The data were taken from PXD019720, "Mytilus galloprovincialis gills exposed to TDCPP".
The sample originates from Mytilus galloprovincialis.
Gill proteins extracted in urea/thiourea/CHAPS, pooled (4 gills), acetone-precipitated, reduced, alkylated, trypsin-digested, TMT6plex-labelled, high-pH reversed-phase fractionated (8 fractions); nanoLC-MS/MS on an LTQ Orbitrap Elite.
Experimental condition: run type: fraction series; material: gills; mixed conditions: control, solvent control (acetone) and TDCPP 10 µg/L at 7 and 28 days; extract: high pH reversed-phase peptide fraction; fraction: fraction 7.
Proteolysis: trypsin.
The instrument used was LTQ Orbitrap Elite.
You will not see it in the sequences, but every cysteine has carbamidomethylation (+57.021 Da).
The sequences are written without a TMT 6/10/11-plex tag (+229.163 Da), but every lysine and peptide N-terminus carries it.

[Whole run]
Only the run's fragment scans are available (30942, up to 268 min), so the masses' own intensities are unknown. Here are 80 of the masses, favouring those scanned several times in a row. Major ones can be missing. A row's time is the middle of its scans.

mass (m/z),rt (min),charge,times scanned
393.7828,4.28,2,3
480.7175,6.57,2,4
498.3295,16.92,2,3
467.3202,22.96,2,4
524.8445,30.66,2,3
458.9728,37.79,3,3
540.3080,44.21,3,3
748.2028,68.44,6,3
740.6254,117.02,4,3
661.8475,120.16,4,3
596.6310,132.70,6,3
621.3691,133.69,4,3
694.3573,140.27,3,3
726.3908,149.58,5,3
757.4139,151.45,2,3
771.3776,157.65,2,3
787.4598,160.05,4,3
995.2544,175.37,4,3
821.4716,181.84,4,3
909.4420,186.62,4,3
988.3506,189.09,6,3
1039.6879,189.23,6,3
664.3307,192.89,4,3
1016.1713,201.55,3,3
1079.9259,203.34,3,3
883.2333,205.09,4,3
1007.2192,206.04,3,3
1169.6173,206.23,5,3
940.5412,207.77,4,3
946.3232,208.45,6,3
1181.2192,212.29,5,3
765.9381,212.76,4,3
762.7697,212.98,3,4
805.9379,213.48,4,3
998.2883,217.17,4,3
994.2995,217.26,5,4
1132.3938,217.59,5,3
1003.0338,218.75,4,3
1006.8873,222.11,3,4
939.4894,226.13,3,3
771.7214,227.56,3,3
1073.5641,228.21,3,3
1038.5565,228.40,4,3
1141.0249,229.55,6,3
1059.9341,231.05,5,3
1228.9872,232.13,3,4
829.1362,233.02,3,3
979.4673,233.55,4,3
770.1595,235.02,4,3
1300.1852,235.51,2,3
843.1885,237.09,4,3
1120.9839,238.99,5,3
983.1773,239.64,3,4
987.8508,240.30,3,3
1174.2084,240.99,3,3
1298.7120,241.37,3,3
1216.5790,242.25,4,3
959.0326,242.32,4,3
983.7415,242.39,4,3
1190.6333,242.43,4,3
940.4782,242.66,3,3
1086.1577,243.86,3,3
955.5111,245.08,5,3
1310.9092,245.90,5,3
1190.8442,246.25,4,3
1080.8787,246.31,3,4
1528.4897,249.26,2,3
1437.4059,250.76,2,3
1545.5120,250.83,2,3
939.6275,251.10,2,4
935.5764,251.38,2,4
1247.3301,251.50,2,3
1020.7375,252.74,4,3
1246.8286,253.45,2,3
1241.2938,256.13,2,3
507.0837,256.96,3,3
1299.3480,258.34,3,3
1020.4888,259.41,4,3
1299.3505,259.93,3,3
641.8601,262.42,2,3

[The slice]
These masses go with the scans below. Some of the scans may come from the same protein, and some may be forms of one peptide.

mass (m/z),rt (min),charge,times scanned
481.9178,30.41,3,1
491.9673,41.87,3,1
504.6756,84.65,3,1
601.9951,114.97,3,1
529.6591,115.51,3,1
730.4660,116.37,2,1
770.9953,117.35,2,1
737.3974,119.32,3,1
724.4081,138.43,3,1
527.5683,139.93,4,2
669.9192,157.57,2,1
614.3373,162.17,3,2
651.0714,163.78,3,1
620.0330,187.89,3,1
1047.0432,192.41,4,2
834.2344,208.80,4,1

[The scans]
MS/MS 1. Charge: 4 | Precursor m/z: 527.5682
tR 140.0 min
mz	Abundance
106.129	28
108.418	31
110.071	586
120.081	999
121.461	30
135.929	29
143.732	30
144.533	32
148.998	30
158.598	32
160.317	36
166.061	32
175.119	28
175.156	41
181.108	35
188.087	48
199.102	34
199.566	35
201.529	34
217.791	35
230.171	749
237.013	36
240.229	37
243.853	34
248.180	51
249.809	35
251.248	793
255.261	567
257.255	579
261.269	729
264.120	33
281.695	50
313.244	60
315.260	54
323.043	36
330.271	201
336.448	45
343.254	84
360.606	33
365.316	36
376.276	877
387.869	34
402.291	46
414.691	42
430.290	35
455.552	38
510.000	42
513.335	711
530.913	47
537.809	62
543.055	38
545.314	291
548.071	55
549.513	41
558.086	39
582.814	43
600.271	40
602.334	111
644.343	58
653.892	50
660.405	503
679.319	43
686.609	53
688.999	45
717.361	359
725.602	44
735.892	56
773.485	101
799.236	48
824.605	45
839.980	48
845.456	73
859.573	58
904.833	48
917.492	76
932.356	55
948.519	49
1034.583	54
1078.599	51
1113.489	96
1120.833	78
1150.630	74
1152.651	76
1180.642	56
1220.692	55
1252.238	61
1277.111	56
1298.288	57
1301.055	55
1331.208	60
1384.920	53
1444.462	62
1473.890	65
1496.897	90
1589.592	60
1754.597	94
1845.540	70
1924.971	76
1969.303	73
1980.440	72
What each peak is: [(376.276, "y1 +K"), (513.335, "y2 +H"), (660.405, "y3 +F"), (773.485, "y4 +L"), (343.254, "b1 +I"), (430.290, "b2 +S"), (545.314, "b3 +D"), (602.334, "b4 +G"), (717.361, "b5 +D"), (537.809, "b6 2+ +K"), (315.260, "a1"), (402.291, "a2"), (110.071, "Imm-H"), (120.081, "Imm-F"), (230.171, "cleaved tag")]
Suggested sequence: ISDGDKLFLFHK, 0.99

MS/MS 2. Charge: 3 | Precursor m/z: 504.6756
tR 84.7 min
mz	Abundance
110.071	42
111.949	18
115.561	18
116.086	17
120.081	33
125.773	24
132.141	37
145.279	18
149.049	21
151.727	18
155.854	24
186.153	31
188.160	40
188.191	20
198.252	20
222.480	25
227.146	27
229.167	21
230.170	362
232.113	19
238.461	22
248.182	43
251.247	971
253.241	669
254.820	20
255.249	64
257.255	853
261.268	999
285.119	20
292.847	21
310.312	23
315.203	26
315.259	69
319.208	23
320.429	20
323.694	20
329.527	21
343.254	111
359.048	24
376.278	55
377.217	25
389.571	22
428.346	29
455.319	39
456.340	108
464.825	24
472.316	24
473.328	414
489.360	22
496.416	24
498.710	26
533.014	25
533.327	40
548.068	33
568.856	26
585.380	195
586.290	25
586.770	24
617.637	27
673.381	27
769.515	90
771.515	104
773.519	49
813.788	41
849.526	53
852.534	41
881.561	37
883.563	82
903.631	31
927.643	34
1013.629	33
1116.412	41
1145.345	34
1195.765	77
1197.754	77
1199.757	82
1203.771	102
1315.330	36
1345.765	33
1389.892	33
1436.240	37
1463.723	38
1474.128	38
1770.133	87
What each peak is: [(376.278, "y1 +K"), (473.328, "y2 +P"), (927.643, "y4 +PK"), (343.254, "b1 +L"), (456.340, "b2 +I"), (585.380, "b3 +E"), (455.319, "y2-H2O"), (315.259, "a1"), (428.346, "a2"), (230.170, "cleaved tag")]
Suggested sequence: LIEPKPK, 0.65

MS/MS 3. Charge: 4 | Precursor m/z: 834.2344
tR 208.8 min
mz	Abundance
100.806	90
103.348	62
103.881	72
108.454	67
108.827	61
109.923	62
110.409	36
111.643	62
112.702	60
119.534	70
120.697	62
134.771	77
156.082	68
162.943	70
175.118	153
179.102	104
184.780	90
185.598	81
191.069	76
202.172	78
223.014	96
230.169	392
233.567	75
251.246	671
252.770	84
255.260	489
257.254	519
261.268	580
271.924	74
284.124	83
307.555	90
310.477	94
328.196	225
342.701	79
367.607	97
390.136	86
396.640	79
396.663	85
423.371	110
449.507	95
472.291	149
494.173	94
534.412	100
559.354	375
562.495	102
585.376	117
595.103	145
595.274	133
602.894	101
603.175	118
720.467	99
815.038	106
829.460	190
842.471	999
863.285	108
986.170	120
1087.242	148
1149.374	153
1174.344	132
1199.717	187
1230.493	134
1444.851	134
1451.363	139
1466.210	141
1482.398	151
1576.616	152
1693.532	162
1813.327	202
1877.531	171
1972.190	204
What each peak is: [(175.118, "y1 +R"), (559.354, "y5"), (842.471, "y8 +PAD"), (1199.717, "y9 +K"), (472.291, "b2 +LE"), (585.376, "b3 +L"), (1444.851, "b23 2+"), (230.169, "cleaved tag")]
Suggested sequence: LELARPALEEAEAALNTIKPADIATVR, 0.90

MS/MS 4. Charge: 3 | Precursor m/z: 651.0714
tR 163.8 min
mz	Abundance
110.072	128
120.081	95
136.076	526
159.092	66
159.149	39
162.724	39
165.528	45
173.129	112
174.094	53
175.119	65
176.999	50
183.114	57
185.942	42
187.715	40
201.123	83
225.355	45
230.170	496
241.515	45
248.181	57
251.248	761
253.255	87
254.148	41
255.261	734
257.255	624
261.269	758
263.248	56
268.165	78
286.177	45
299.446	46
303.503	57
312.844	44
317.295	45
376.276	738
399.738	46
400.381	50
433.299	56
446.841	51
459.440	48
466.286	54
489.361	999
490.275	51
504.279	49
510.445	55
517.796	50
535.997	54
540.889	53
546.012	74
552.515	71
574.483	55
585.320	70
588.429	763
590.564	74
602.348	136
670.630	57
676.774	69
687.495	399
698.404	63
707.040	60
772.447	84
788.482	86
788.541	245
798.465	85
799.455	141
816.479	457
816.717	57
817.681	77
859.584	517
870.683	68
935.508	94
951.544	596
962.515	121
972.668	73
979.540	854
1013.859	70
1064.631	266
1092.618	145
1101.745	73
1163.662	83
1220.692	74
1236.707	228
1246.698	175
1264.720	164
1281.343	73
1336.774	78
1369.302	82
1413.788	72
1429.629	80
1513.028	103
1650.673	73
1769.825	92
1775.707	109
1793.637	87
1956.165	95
What each peak is: [(376.276, "y1 +K"), (489.361, "y2 +L"), (588.429, "y3 +V"), (687.495, "y4 +V"), (788.541, "y5 +T"), (859.584, "y6 +A"), (972.668, "y7 +I"), (602.348, "b3 +RTD"), (816.479, "b5 +LT"), (979.540, "b6 +Y"), (490.275, "b6 2+"), (1092.618, "b7 +I"), (1163.662, "b8 +A"), (1264.720, "b9 +T"), (585.320, "b3-NH3"), (698.404, "b4-NH3"), (798.465, "b5-H2O"), (799.455, "b5-NH3"), (399.738, "b5-H2O 2+"), (962.515, "b6-NH3"), (1246.698, "b9-H2O"), (788.482, "a5"), (951.544, "a6"), (1064.631, "a7"), (173.129, "internal TV-CO"), (183.114, "internal TV-H2O"), (201.123, "internal TV"), (268.165, "internal IAT-H2O"), (286.177, "internal IAT"), (136.076, "Imm-Y"), (230.170, "cleaved tag")]
Suggested sequence: RTDLTYIATVVLK, 0.99

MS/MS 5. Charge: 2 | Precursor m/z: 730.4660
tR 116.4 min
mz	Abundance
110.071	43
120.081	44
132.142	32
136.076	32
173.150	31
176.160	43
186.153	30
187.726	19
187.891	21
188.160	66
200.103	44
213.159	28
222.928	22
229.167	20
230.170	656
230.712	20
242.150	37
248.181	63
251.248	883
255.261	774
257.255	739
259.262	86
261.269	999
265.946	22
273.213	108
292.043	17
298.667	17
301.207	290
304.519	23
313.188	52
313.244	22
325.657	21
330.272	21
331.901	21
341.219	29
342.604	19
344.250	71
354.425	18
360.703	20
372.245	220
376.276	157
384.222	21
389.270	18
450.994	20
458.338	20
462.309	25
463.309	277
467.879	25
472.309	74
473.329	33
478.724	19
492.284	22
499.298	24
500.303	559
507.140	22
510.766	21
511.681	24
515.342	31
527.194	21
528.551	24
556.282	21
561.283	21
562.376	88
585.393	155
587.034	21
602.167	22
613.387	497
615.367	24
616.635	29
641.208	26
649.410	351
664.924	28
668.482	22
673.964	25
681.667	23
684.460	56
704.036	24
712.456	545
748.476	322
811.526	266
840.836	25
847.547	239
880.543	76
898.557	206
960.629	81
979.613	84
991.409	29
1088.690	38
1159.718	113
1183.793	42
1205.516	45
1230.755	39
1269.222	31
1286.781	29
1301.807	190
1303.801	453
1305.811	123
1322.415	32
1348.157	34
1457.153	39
What each peak is: [(376.276, "y1 +K"), (463.309, "y2 +S"), (562.376, "y3 +V"), (649.410, "y4 +S"), (748.476, "y5 +V"), (847.547, "y6 +V"), (960.629, "y7 +L"), (1088.690, "y8 +Q"), (1159.718, "y9 +A"), (301.207, "b1 +A"), (372.245, "b2 +A"), (500.303, "b3 +Q"), (613.387, "b4 +L"), (712.456, "b5 +V"), (811.526, "b6 +V"), (898.557, "b7 +S"), (880.543, "b7-H2O"), (979.613, "b8-H2O"), (273.213, "a1"), (344.250, "a2"), (472.309, "a3"), (585.393, "a4"), (684.460, "a5"), (313.188, "internal AQL"), (341.219, "internal QLV"), (230.170, "cleaved tag")]
Suggested sequence: AAQLVVSVSK, 0.99

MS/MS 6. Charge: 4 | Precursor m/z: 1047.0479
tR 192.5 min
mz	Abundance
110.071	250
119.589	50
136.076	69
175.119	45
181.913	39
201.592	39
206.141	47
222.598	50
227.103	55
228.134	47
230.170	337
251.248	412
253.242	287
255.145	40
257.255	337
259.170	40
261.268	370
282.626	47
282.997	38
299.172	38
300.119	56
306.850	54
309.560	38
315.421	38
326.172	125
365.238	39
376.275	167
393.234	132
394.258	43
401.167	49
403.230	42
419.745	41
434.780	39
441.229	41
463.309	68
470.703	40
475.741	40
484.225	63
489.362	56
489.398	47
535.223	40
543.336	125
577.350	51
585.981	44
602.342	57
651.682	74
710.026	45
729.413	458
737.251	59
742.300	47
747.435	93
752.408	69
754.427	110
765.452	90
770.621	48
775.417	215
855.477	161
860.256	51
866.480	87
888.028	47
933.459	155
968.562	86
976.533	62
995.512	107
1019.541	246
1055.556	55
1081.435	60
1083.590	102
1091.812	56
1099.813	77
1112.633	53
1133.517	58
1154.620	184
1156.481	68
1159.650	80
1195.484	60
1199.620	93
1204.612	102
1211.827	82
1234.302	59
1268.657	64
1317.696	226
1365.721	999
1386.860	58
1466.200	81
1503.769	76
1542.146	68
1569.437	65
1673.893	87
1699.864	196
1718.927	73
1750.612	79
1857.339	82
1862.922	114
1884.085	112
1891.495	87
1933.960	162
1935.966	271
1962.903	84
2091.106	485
What each peak is: [(376.275, "y1 +K"), (463.309, "y2 +S"), (754.427, "y4 +YQ"), (855.477, "y5 +T"), (968.562, "y6 +I"), (1083.590, "y7 +D"), (1154.620, "y8 +A"), (1268.657, "y9 +N"), (1365.721, "y10 +P"), (543.336, "b3 +IAE"), (729.413, "b4 +W"), (866.480, "b5 +H"), (995.512, "b6 +E"), (299.172, "internal INA"), (300.119, "internal PSD"), (326.172, "internal PEV"), (401.167, "internal PSDT"), (110.071, "Imm-H"), (136.076, "Imm-Y"), (230.170, "cleaved tag")]
Suggested sequence: IAEWHEYINALAPSDTPEVFGLHPNADITYQSK, 0.90

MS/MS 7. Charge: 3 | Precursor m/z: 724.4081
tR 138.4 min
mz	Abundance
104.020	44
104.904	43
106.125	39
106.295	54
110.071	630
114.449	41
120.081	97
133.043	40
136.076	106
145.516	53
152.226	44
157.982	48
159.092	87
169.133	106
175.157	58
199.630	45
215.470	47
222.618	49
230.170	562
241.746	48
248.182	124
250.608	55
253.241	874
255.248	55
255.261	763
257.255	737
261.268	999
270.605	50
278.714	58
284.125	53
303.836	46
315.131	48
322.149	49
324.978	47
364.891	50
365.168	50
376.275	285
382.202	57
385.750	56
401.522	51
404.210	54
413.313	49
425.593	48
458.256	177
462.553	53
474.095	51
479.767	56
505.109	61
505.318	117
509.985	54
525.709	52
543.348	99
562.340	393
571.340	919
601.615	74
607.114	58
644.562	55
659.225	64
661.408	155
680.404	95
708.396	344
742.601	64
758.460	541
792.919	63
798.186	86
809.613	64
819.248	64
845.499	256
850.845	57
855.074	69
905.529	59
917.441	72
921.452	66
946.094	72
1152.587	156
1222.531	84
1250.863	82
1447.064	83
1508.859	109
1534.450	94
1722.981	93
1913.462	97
What each peak is: [(376.275, "y1 +K"), (505.318, "y2 +E"), (562.340, "y3 +G"), (661.408, "y4 +V"), (758.460, "y5 +P"), (845.499, "y6 +S"), (1152.587, "y8 +CF"), (458.256, "b2 +NN"), (571.340, "b3 +L"), (708.396, "b4 +H"), (543.348, "a3"), (680.404, "a4"), (110.071, "Imm-H"), (120.081, "Imm-F"), (133.043, "Imm-C(cam)"), (230.170, "cleaved tag")]
Suggested sequence: NNLHVVLCFSPVGEK, 0.99

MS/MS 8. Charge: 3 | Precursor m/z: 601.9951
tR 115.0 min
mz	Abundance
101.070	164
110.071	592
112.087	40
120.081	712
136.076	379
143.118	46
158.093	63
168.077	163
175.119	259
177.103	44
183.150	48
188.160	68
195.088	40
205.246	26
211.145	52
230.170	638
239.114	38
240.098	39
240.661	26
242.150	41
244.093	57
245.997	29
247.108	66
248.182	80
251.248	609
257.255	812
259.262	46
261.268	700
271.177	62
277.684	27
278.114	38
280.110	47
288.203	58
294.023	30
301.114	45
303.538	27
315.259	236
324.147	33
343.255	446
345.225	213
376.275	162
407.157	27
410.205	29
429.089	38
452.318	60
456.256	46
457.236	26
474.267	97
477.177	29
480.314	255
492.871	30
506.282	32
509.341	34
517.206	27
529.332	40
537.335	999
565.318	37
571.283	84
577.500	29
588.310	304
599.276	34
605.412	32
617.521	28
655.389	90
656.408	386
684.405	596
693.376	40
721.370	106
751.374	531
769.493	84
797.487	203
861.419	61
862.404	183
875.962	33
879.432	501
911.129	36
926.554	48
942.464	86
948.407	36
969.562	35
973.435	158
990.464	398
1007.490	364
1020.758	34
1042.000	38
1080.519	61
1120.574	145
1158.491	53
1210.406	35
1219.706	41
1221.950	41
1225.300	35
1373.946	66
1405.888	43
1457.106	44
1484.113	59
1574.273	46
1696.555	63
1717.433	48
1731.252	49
What each peak is: [(175.119, "y1 +R"), (288.203, "y2 +I"), (345.225, "y3 +G"), (474.267, "y4 +E"), (588.310, "y5 +N"), (751.374, "y6 +Y"), (879.432, "y7 +Q"), (1007.490, "y8 +Q"), (1120.574, "y9 +L"), (343.255, "b1 +L"), (480.314, "b2 +H"), (240.661, "b2 2+"), (537.335, "b3 +G"), (684.405, "b4 +F"), (797.487, "b5 +L"), (158.093, "y1-NH3"), (271.177, "y2-NH3"), (456.256, "y4-H2O"), (457.236, "y4-NH3"), (571.283, "y5-NH3"), (861.419, "y7-H2O"), (862.404, "y7-NH3"), (990.464, "y8-NH3"), (721.370, "b10-H2O 2+"), (315.259, "a1"), (452.318, "a2"), (509.341, "a3"), (656.408, "a4"), (769.493, "a5"), (195.088, "internal HG"), (242.150, "internal LQ"), (244.093, "internal NE"), (278.114, "internal YN"), (301.114, "internal NEG"), (407.157, "internal YNE"), (101.070, "Imm-Q"), (110.071, "Imm-H"), (112.087, "Imm-R-NH3"), (120.081, "Imm-F"), (136.076, "Imm-Y"), (230.170, "cleaved tag")]
Suggested sequence: LHGFLQQYNEGIR, 0.99

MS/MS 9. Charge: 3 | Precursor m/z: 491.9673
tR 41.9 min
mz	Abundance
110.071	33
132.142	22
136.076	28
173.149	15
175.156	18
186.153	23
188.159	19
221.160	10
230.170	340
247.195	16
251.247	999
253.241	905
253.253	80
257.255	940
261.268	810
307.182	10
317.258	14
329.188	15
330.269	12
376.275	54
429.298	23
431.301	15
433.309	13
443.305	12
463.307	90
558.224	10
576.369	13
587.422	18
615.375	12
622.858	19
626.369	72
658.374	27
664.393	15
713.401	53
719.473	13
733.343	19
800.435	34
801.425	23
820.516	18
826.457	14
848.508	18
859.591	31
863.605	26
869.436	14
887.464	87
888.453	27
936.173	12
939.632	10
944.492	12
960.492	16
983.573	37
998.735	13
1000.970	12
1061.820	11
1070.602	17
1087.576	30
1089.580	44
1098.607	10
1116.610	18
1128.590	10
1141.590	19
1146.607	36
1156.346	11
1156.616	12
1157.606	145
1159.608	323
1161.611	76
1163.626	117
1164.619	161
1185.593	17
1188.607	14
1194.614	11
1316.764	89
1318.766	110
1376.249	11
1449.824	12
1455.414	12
What each peak is: [(376.275, "y1 +K"), (463.307, "y2 +S"), (626.369, "y3 +Y"), (713.401, "y4 +S"), (800.435, "y5 +S"), (887.464, "y6 +S"), (587.422, "b1 +K"), (848.508, "b4 +SSS"), (1098.607, "b6 +YS"), (136.076, "Imm-Y"), (230.170, "cleaved tag")]
Suggested sequence: KSSSYSK, 0.90

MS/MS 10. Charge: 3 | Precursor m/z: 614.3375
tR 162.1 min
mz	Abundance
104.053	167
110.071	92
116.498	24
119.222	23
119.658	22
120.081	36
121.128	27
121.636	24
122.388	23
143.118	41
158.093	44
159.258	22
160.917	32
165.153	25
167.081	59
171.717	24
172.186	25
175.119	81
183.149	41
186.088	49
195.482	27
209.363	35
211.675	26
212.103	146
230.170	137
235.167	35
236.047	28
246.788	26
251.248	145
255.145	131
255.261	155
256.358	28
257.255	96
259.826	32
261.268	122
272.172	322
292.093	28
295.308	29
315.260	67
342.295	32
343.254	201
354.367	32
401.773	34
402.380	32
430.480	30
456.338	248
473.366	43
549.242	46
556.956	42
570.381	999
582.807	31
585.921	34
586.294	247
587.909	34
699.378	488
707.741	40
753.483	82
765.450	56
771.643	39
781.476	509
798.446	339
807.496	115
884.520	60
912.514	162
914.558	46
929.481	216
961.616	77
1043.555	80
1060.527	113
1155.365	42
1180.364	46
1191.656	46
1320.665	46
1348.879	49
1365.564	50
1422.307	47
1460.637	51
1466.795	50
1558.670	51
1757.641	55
What each peak is: [(175.119, "y1 +R"), (272.172, "y2 +P"), (586.294, "y5 +GQE"), (699.378, "y6 +L"), (798.446, "y7 +V"), (929.481, "y8 +M"), (1060.527, "y9 +M"), (343.254, "b1 +L"), (456.338, "b2 +I"), (570.381, "b3 +N"), (781.476, "b5 +PN"), (912.514, "b6 +M"), (1043.555, "b7 +M"), (158.093, "y1-NH3"), (255.145, "y2-NH3"), (315.260, "a1"), (753.483, "a5"), (884.520, "a6"), (186.088, "internal GQ"), (212.103, "internal NP"), (104.053, "Imm-M"), (230.170, "cleaved tag")]
Suggested sequence: LINPNMMVLGQEPR, 0.99

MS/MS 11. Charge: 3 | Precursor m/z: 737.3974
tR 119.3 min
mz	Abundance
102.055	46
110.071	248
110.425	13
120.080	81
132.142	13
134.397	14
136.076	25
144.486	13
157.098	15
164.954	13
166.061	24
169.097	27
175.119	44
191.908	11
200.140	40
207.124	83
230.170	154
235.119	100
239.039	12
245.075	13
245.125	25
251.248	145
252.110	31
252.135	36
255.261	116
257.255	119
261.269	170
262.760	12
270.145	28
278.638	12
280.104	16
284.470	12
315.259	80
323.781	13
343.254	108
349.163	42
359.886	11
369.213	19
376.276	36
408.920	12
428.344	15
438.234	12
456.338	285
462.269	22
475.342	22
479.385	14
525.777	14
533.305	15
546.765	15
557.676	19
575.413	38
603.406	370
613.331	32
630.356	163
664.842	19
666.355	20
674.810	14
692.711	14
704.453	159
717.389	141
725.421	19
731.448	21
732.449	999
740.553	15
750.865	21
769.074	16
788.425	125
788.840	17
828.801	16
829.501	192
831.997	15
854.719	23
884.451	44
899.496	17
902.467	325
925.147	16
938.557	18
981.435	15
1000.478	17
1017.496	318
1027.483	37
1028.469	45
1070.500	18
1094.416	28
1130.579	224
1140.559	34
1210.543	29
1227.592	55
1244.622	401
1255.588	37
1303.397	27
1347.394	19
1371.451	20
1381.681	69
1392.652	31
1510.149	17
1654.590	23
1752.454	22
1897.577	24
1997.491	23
What each peak is: [(175.119, "y1 +R"), (462.269, "y4 +TVS"), (533.305, "y5 +A"), (630.356, "y6 +P"), (717.389, "y7 +S"), (788.425, "y8 +A"), (902.467, "y9 +N"), (1017.496, "y10 +D"), (1130.579, "y11 +I"), (1244.622, "y12 +N"), (1381.681, "y13 +H"), (343.254, "b1 +I"), (456.338, "b2 +I"), (603.406, "b3 +F"), (732.449, "b4 +E"), (829.501, "b5 +P"), (245.125, "y2-NH3"), (613.331, "y6-NH3"), (884.451, "y9-H2O"), (1227.592, "y12-NH3"), (315.259, "a1"), (428.344, "a2"), (575.413, "a3"), (704.453, "a4"), (169.097, "internal PA"), (207.124, "internal PH-CO"), (235.119, "internal PH"), (252.110, "internal HN"), (252.135, "internal PAT-H2O"), (270.145, "internal PAT"), (349.163, "internal PHN"), (369.213, "internal PATV"), (102.055, "Imm-E"), (110.071, "Imm-H"), (120.080, "Imm-F"), (230.170, "cleaved tag")]
Suggested sequence: IIFEPHNIDNASPATVSR, 0.99

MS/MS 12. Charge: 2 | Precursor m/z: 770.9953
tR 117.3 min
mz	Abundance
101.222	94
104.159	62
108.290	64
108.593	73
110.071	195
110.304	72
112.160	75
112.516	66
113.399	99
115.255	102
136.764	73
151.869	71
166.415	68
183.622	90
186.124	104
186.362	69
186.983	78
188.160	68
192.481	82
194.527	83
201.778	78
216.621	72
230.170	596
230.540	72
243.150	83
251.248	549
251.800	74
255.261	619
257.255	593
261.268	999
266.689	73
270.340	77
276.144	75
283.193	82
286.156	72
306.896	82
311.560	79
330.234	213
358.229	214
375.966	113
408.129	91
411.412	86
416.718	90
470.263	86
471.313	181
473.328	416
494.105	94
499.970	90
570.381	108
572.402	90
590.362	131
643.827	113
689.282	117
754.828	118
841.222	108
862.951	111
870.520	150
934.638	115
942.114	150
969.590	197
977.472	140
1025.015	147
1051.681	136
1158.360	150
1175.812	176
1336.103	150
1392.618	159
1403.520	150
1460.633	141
What each peak is: [(473.328, "y2 +PK"), (572.402, "y3 +V"), (358.229, "b1 +Q"), (471.313, "b2 +I"), (570.381, "b3 +V"), (870.520, "b6 +SNV"), (969.590, "b7 +V"), (330.234, "a1"), (230.170, "cleaved tag")]
Suggested sequence: QIVSNVVVPK, 0.90

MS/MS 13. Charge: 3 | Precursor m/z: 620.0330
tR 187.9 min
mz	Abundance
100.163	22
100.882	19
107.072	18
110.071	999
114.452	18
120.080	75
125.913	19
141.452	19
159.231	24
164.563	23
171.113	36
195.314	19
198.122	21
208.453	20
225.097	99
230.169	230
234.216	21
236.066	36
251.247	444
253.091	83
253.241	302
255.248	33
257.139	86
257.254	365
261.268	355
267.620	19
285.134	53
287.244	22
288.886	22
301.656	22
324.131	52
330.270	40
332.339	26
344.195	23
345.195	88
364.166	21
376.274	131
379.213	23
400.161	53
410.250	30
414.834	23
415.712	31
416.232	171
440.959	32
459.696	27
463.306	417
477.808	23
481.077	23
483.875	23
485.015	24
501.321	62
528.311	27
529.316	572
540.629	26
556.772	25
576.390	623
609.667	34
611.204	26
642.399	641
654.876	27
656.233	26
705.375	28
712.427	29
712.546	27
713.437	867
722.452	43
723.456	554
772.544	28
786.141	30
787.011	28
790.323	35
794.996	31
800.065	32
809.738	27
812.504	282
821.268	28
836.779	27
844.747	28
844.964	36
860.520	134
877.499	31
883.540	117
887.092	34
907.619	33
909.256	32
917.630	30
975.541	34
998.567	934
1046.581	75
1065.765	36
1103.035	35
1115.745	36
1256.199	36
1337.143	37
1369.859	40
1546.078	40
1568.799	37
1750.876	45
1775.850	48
What each peak is: [(376.274, "y1 +K"), (463.306, "y2 +S"), (576.390, "y3 +L"), (723.456, "y4 +F"), (860.520, "y5 +H"), (975.541, "y6 +D"), (1046.581, "y7 +A"), (345.195, "b1 +D"), (416.232, "b2 +A"), (529.316, "b3 +L"), (642.399, "b4 +I"), (713.437, "b5 +A"), (812.504, "b6 +V"), (883.540, "b7 +A"), (998.567, "b8 +D"), (501.321, "a3"), (171.113, "internal AV"), (225.097, "internal DH-CO"), (253.091, "internal DH"), (257.139, "internal HF-CO"), (285.134, "internal HF"), (324.131, "internal ADH"), (400.161, "internal DHF"), (110.071, "Imm-H"), (120.080, "Imm-F"), (230.169, "cleaved tag")]
Suggested sequence: DALIAVADHFLSK, 0.99

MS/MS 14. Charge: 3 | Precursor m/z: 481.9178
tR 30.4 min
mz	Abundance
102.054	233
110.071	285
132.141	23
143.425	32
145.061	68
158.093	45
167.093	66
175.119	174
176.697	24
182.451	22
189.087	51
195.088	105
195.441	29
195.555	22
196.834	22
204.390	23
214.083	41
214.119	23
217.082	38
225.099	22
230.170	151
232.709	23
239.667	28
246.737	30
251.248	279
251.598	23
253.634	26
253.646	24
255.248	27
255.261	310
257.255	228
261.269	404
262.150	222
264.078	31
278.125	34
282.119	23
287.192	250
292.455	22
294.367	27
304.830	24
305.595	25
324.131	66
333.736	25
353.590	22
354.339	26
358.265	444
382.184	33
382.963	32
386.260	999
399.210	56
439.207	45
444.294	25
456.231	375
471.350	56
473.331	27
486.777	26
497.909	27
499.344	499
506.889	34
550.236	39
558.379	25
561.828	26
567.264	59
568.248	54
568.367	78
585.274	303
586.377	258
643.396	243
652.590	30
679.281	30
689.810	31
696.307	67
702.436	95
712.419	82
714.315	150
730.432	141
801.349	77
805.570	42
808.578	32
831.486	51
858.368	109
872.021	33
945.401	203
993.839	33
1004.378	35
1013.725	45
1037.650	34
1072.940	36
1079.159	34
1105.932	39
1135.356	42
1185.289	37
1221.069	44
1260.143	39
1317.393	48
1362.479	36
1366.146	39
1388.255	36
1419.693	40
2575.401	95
What each peak is: [(175.119, "y1 +R"), (262.150, "y2 +S"), (399.210, "y3 +H"), (456.231, "y4 +G"), (585.274, "y5 +E"), (714.315, "y6 +E"), (801.349, "y7 +S"), (858.368, "y8 +G"), (945.401, "y9 +S"), (287.192, "b1 +G"), (386.260, "b2 +V"), (499.344, "b3 +I"), (586.377, "b4 +S"), (643.396, "b5 +G"), (730.432, "b6 +S"), (158.093, "y1-NH3"), (382.184, "y3-NH3"), (439.207, "y4-NH3"), (567.264, "y5-H2O"), (568.248, "y5-NH3"), (696.307, "y6-H2O"), (568.367, "b4-H2O"), (712.419, "b6-H2O"), (358.265, "a2"), (471.350, "a3"), (558.379, "a4"), (702.436, "a6"), (145.061, "internal SG"), (167.093, "internal GH-CO"), (189.087, "internal SE-CO"), (195.088, "internal GH"), (217.082, "internal SE"), (225.099, "internal HS"), (282.119, "internal GHS"), (324.131, "internal EGH"), (102.054, "Imm-E"), (110.071, "Imm-H"), (230.170, "cleaved tag")]
Suggested sequence: GVISGSEEGHSR, 0.99

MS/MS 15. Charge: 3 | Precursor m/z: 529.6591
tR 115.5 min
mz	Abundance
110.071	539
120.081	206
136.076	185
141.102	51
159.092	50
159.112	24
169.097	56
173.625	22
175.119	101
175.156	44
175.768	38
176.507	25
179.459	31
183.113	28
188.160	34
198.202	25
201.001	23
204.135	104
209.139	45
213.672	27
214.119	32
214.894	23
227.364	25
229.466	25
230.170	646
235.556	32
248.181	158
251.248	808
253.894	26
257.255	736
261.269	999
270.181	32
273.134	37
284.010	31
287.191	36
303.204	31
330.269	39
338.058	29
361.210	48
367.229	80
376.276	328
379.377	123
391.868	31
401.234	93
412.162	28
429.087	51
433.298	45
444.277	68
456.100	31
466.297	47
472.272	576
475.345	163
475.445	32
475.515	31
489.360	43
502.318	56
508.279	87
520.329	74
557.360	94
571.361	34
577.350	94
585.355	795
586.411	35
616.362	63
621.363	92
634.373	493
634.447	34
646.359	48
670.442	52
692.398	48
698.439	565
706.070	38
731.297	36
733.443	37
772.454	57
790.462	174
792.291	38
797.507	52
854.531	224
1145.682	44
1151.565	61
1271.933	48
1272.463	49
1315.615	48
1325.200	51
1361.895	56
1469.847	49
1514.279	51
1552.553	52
What each peak is: [(376.276, "y1 +K"), (433.298, "y2 +G"), (520.329, "y3 +S"), (577.350, "y4 +G"), (634.373, "y5 +G"), (733.443, "y6 +V"), (790.462, "y7 +G"), (287.191, "b1 +G"), (401.234, "b2 +N"), (472.272, "b3 +A"), (585.355, "b4 +L"), (698.439, "b5 +L"), (797.507, "b6 +V"), (854.531, "b7 +G"), (502.318, "y3-H2O"), (616.362, "y5-H2O"), (772.454, "y7-H2O"), (444.277, "a3"), (557.360, "a4"), (670.442, "a5"), (214.119, "internal GVG"), (270.181, "internal LVG"), (230.170, "cleaved tag")]
Suggested sequence: GNALLVGVGGSGK, 0.99

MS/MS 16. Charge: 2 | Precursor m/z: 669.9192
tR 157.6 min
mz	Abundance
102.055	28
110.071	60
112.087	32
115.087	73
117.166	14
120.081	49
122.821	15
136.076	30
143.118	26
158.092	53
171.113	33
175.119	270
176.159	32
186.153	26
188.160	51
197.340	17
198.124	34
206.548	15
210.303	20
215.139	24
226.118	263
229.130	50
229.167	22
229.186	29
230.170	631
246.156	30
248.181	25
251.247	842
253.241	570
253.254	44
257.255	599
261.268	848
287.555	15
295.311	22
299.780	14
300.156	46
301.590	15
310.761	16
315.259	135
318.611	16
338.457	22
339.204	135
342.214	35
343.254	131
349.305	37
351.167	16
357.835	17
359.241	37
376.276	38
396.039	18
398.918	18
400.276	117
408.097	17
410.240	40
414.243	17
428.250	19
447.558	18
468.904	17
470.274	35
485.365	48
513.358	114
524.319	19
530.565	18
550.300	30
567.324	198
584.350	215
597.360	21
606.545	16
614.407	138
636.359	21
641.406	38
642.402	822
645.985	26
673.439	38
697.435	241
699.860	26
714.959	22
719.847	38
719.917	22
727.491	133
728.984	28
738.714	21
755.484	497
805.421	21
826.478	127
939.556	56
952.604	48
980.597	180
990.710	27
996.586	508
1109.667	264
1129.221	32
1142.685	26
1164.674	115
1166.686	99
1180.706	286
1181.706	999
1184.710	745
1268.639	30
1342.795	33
What each peak is: [(175.119, "y1 +R"), (246.156, "y2 +A"), (359.241, "y3 +L"), (584.350, "y5 +PQ"), (697.435, "y6 +I"), (826.478, "y7 +E"), (939.556, "y8 +L"), (996.586, "y9 +G"), (343.254, "b1 +L"), (400.276, "b2 +G"), (513.358, "b3 +L"), (642.402, "b4 +E"), (755.484, "b5 +I"), (980.597, "b7 +PQ"), (158.092, "y1-NH3"), (229.130, "y2-NH3"), (342.214, "y3-NH3"), (470.274, "y4-NH3"), (567.324, "y5-NH3"), (315.259, "a1"), (485.365, "a3"), (614.407, "a4"), (727.491, "a5"), (952.604, "a7"), (300.156, "internal GLE"), (339.204, "internal IPQ"), (410.240, "internal PQLA"), (102.055, "Imm-E"), (112.087, "Imm-R-NH3"), (230.170, "cleaved tag")]
Suggested sequence: LGLEIPQLAR, 0.99

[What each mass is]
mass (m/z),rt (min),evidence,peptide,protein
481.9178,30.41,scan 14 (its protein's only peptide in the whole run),GVISGSEEGHSR,non-specific protein-tyrosine kinase (A0A8B6BS95) (rests on one peptide)
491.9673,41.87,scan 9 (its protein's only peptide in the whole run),KSSSYSK,"Splicing factor, arginine/serine-rich 7 (A0A8B6DCD8) (rests on one peptide)"
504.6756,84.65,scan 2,LIEPKPK (uncertain),"Dynein heavy chain, axonemal (A0A8B6FN07), if the peptide is right"
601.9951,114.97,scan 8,LHGFLQQYNEGIR,"Dynein heavy chain, axonemal (A0A8B6FN07)"
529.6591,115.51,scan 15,GNALLVGVGGSGK,"Dynein heavy chain, axonemal (A0A8B6FN07)"
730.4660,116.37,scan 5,AAQLVVSVSK,"Dynein heavy chain, axonemal (A0A8B6FN07)"
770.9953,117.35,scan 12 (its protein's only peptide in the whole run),QIVSNVVVPK,TIR domain-containing protein (A0A8B6D7I4) (rests on one peptide)
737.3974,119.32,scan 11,IIFEPHNIDNASPATVSR,"Dynein heavy chain, axonemal (A0A8B6FN07)"
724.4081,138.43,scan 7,NNLHVVLCFSPVGEK,"Dynein heavy chain, axonemal (A0A8B6FN07)"
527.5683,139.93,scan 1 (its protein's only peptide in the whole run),ISDGDKLFLFHK,Ubiquitin-like domain-containing protein (A0A8B6BF37) (rests on one peptide)
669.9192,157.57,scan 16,LGLEIPQLAR,"Dynein heavy chain, axonemal (A0A8B6FN07)"
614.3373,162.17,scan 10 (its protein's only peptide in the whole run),LINPNMMVLGQEPR,26S proteasome non-ATPase regulatory subunit 14 (A0A8B6D262) (rests on one peptide)
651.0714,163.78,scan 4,RTDLTYIATVVLK,"Dynein heavy chain, axonemal (A0A8B6FN07)"
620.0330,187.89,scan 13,DALIAVADHFLSK,"Dynein heavy chain, axonemal (A0A8B6FN07)"
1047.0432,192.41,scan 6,IAEWHEYINALAPSDTPEVFGLHPNADITYQSK,"Dynein heavy chain, axonemal (A0A8B6FN07)"
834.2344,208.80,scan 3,LELARPALEEAEAALNTIKPADIATVR,"Dynein heavy chain, axonemal (A0A8B6FN07)"

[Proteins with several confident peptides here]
- Scans 3, 4, 5, 6, 7, 8, 11, 13, 15 and 16: 10 peptides of Dynein heavy chain, axonemal (MGAL_10B002493, A0A8B6FN07). These scans cover residues 87-96, 400-409, 1713-1730, 2251-2263, 2291-2303, 2421-2435, 2461-2473, 2625-2651, 3636-3668 and 3934-3946 of its 3966 residues. Scan 2 may belong here too.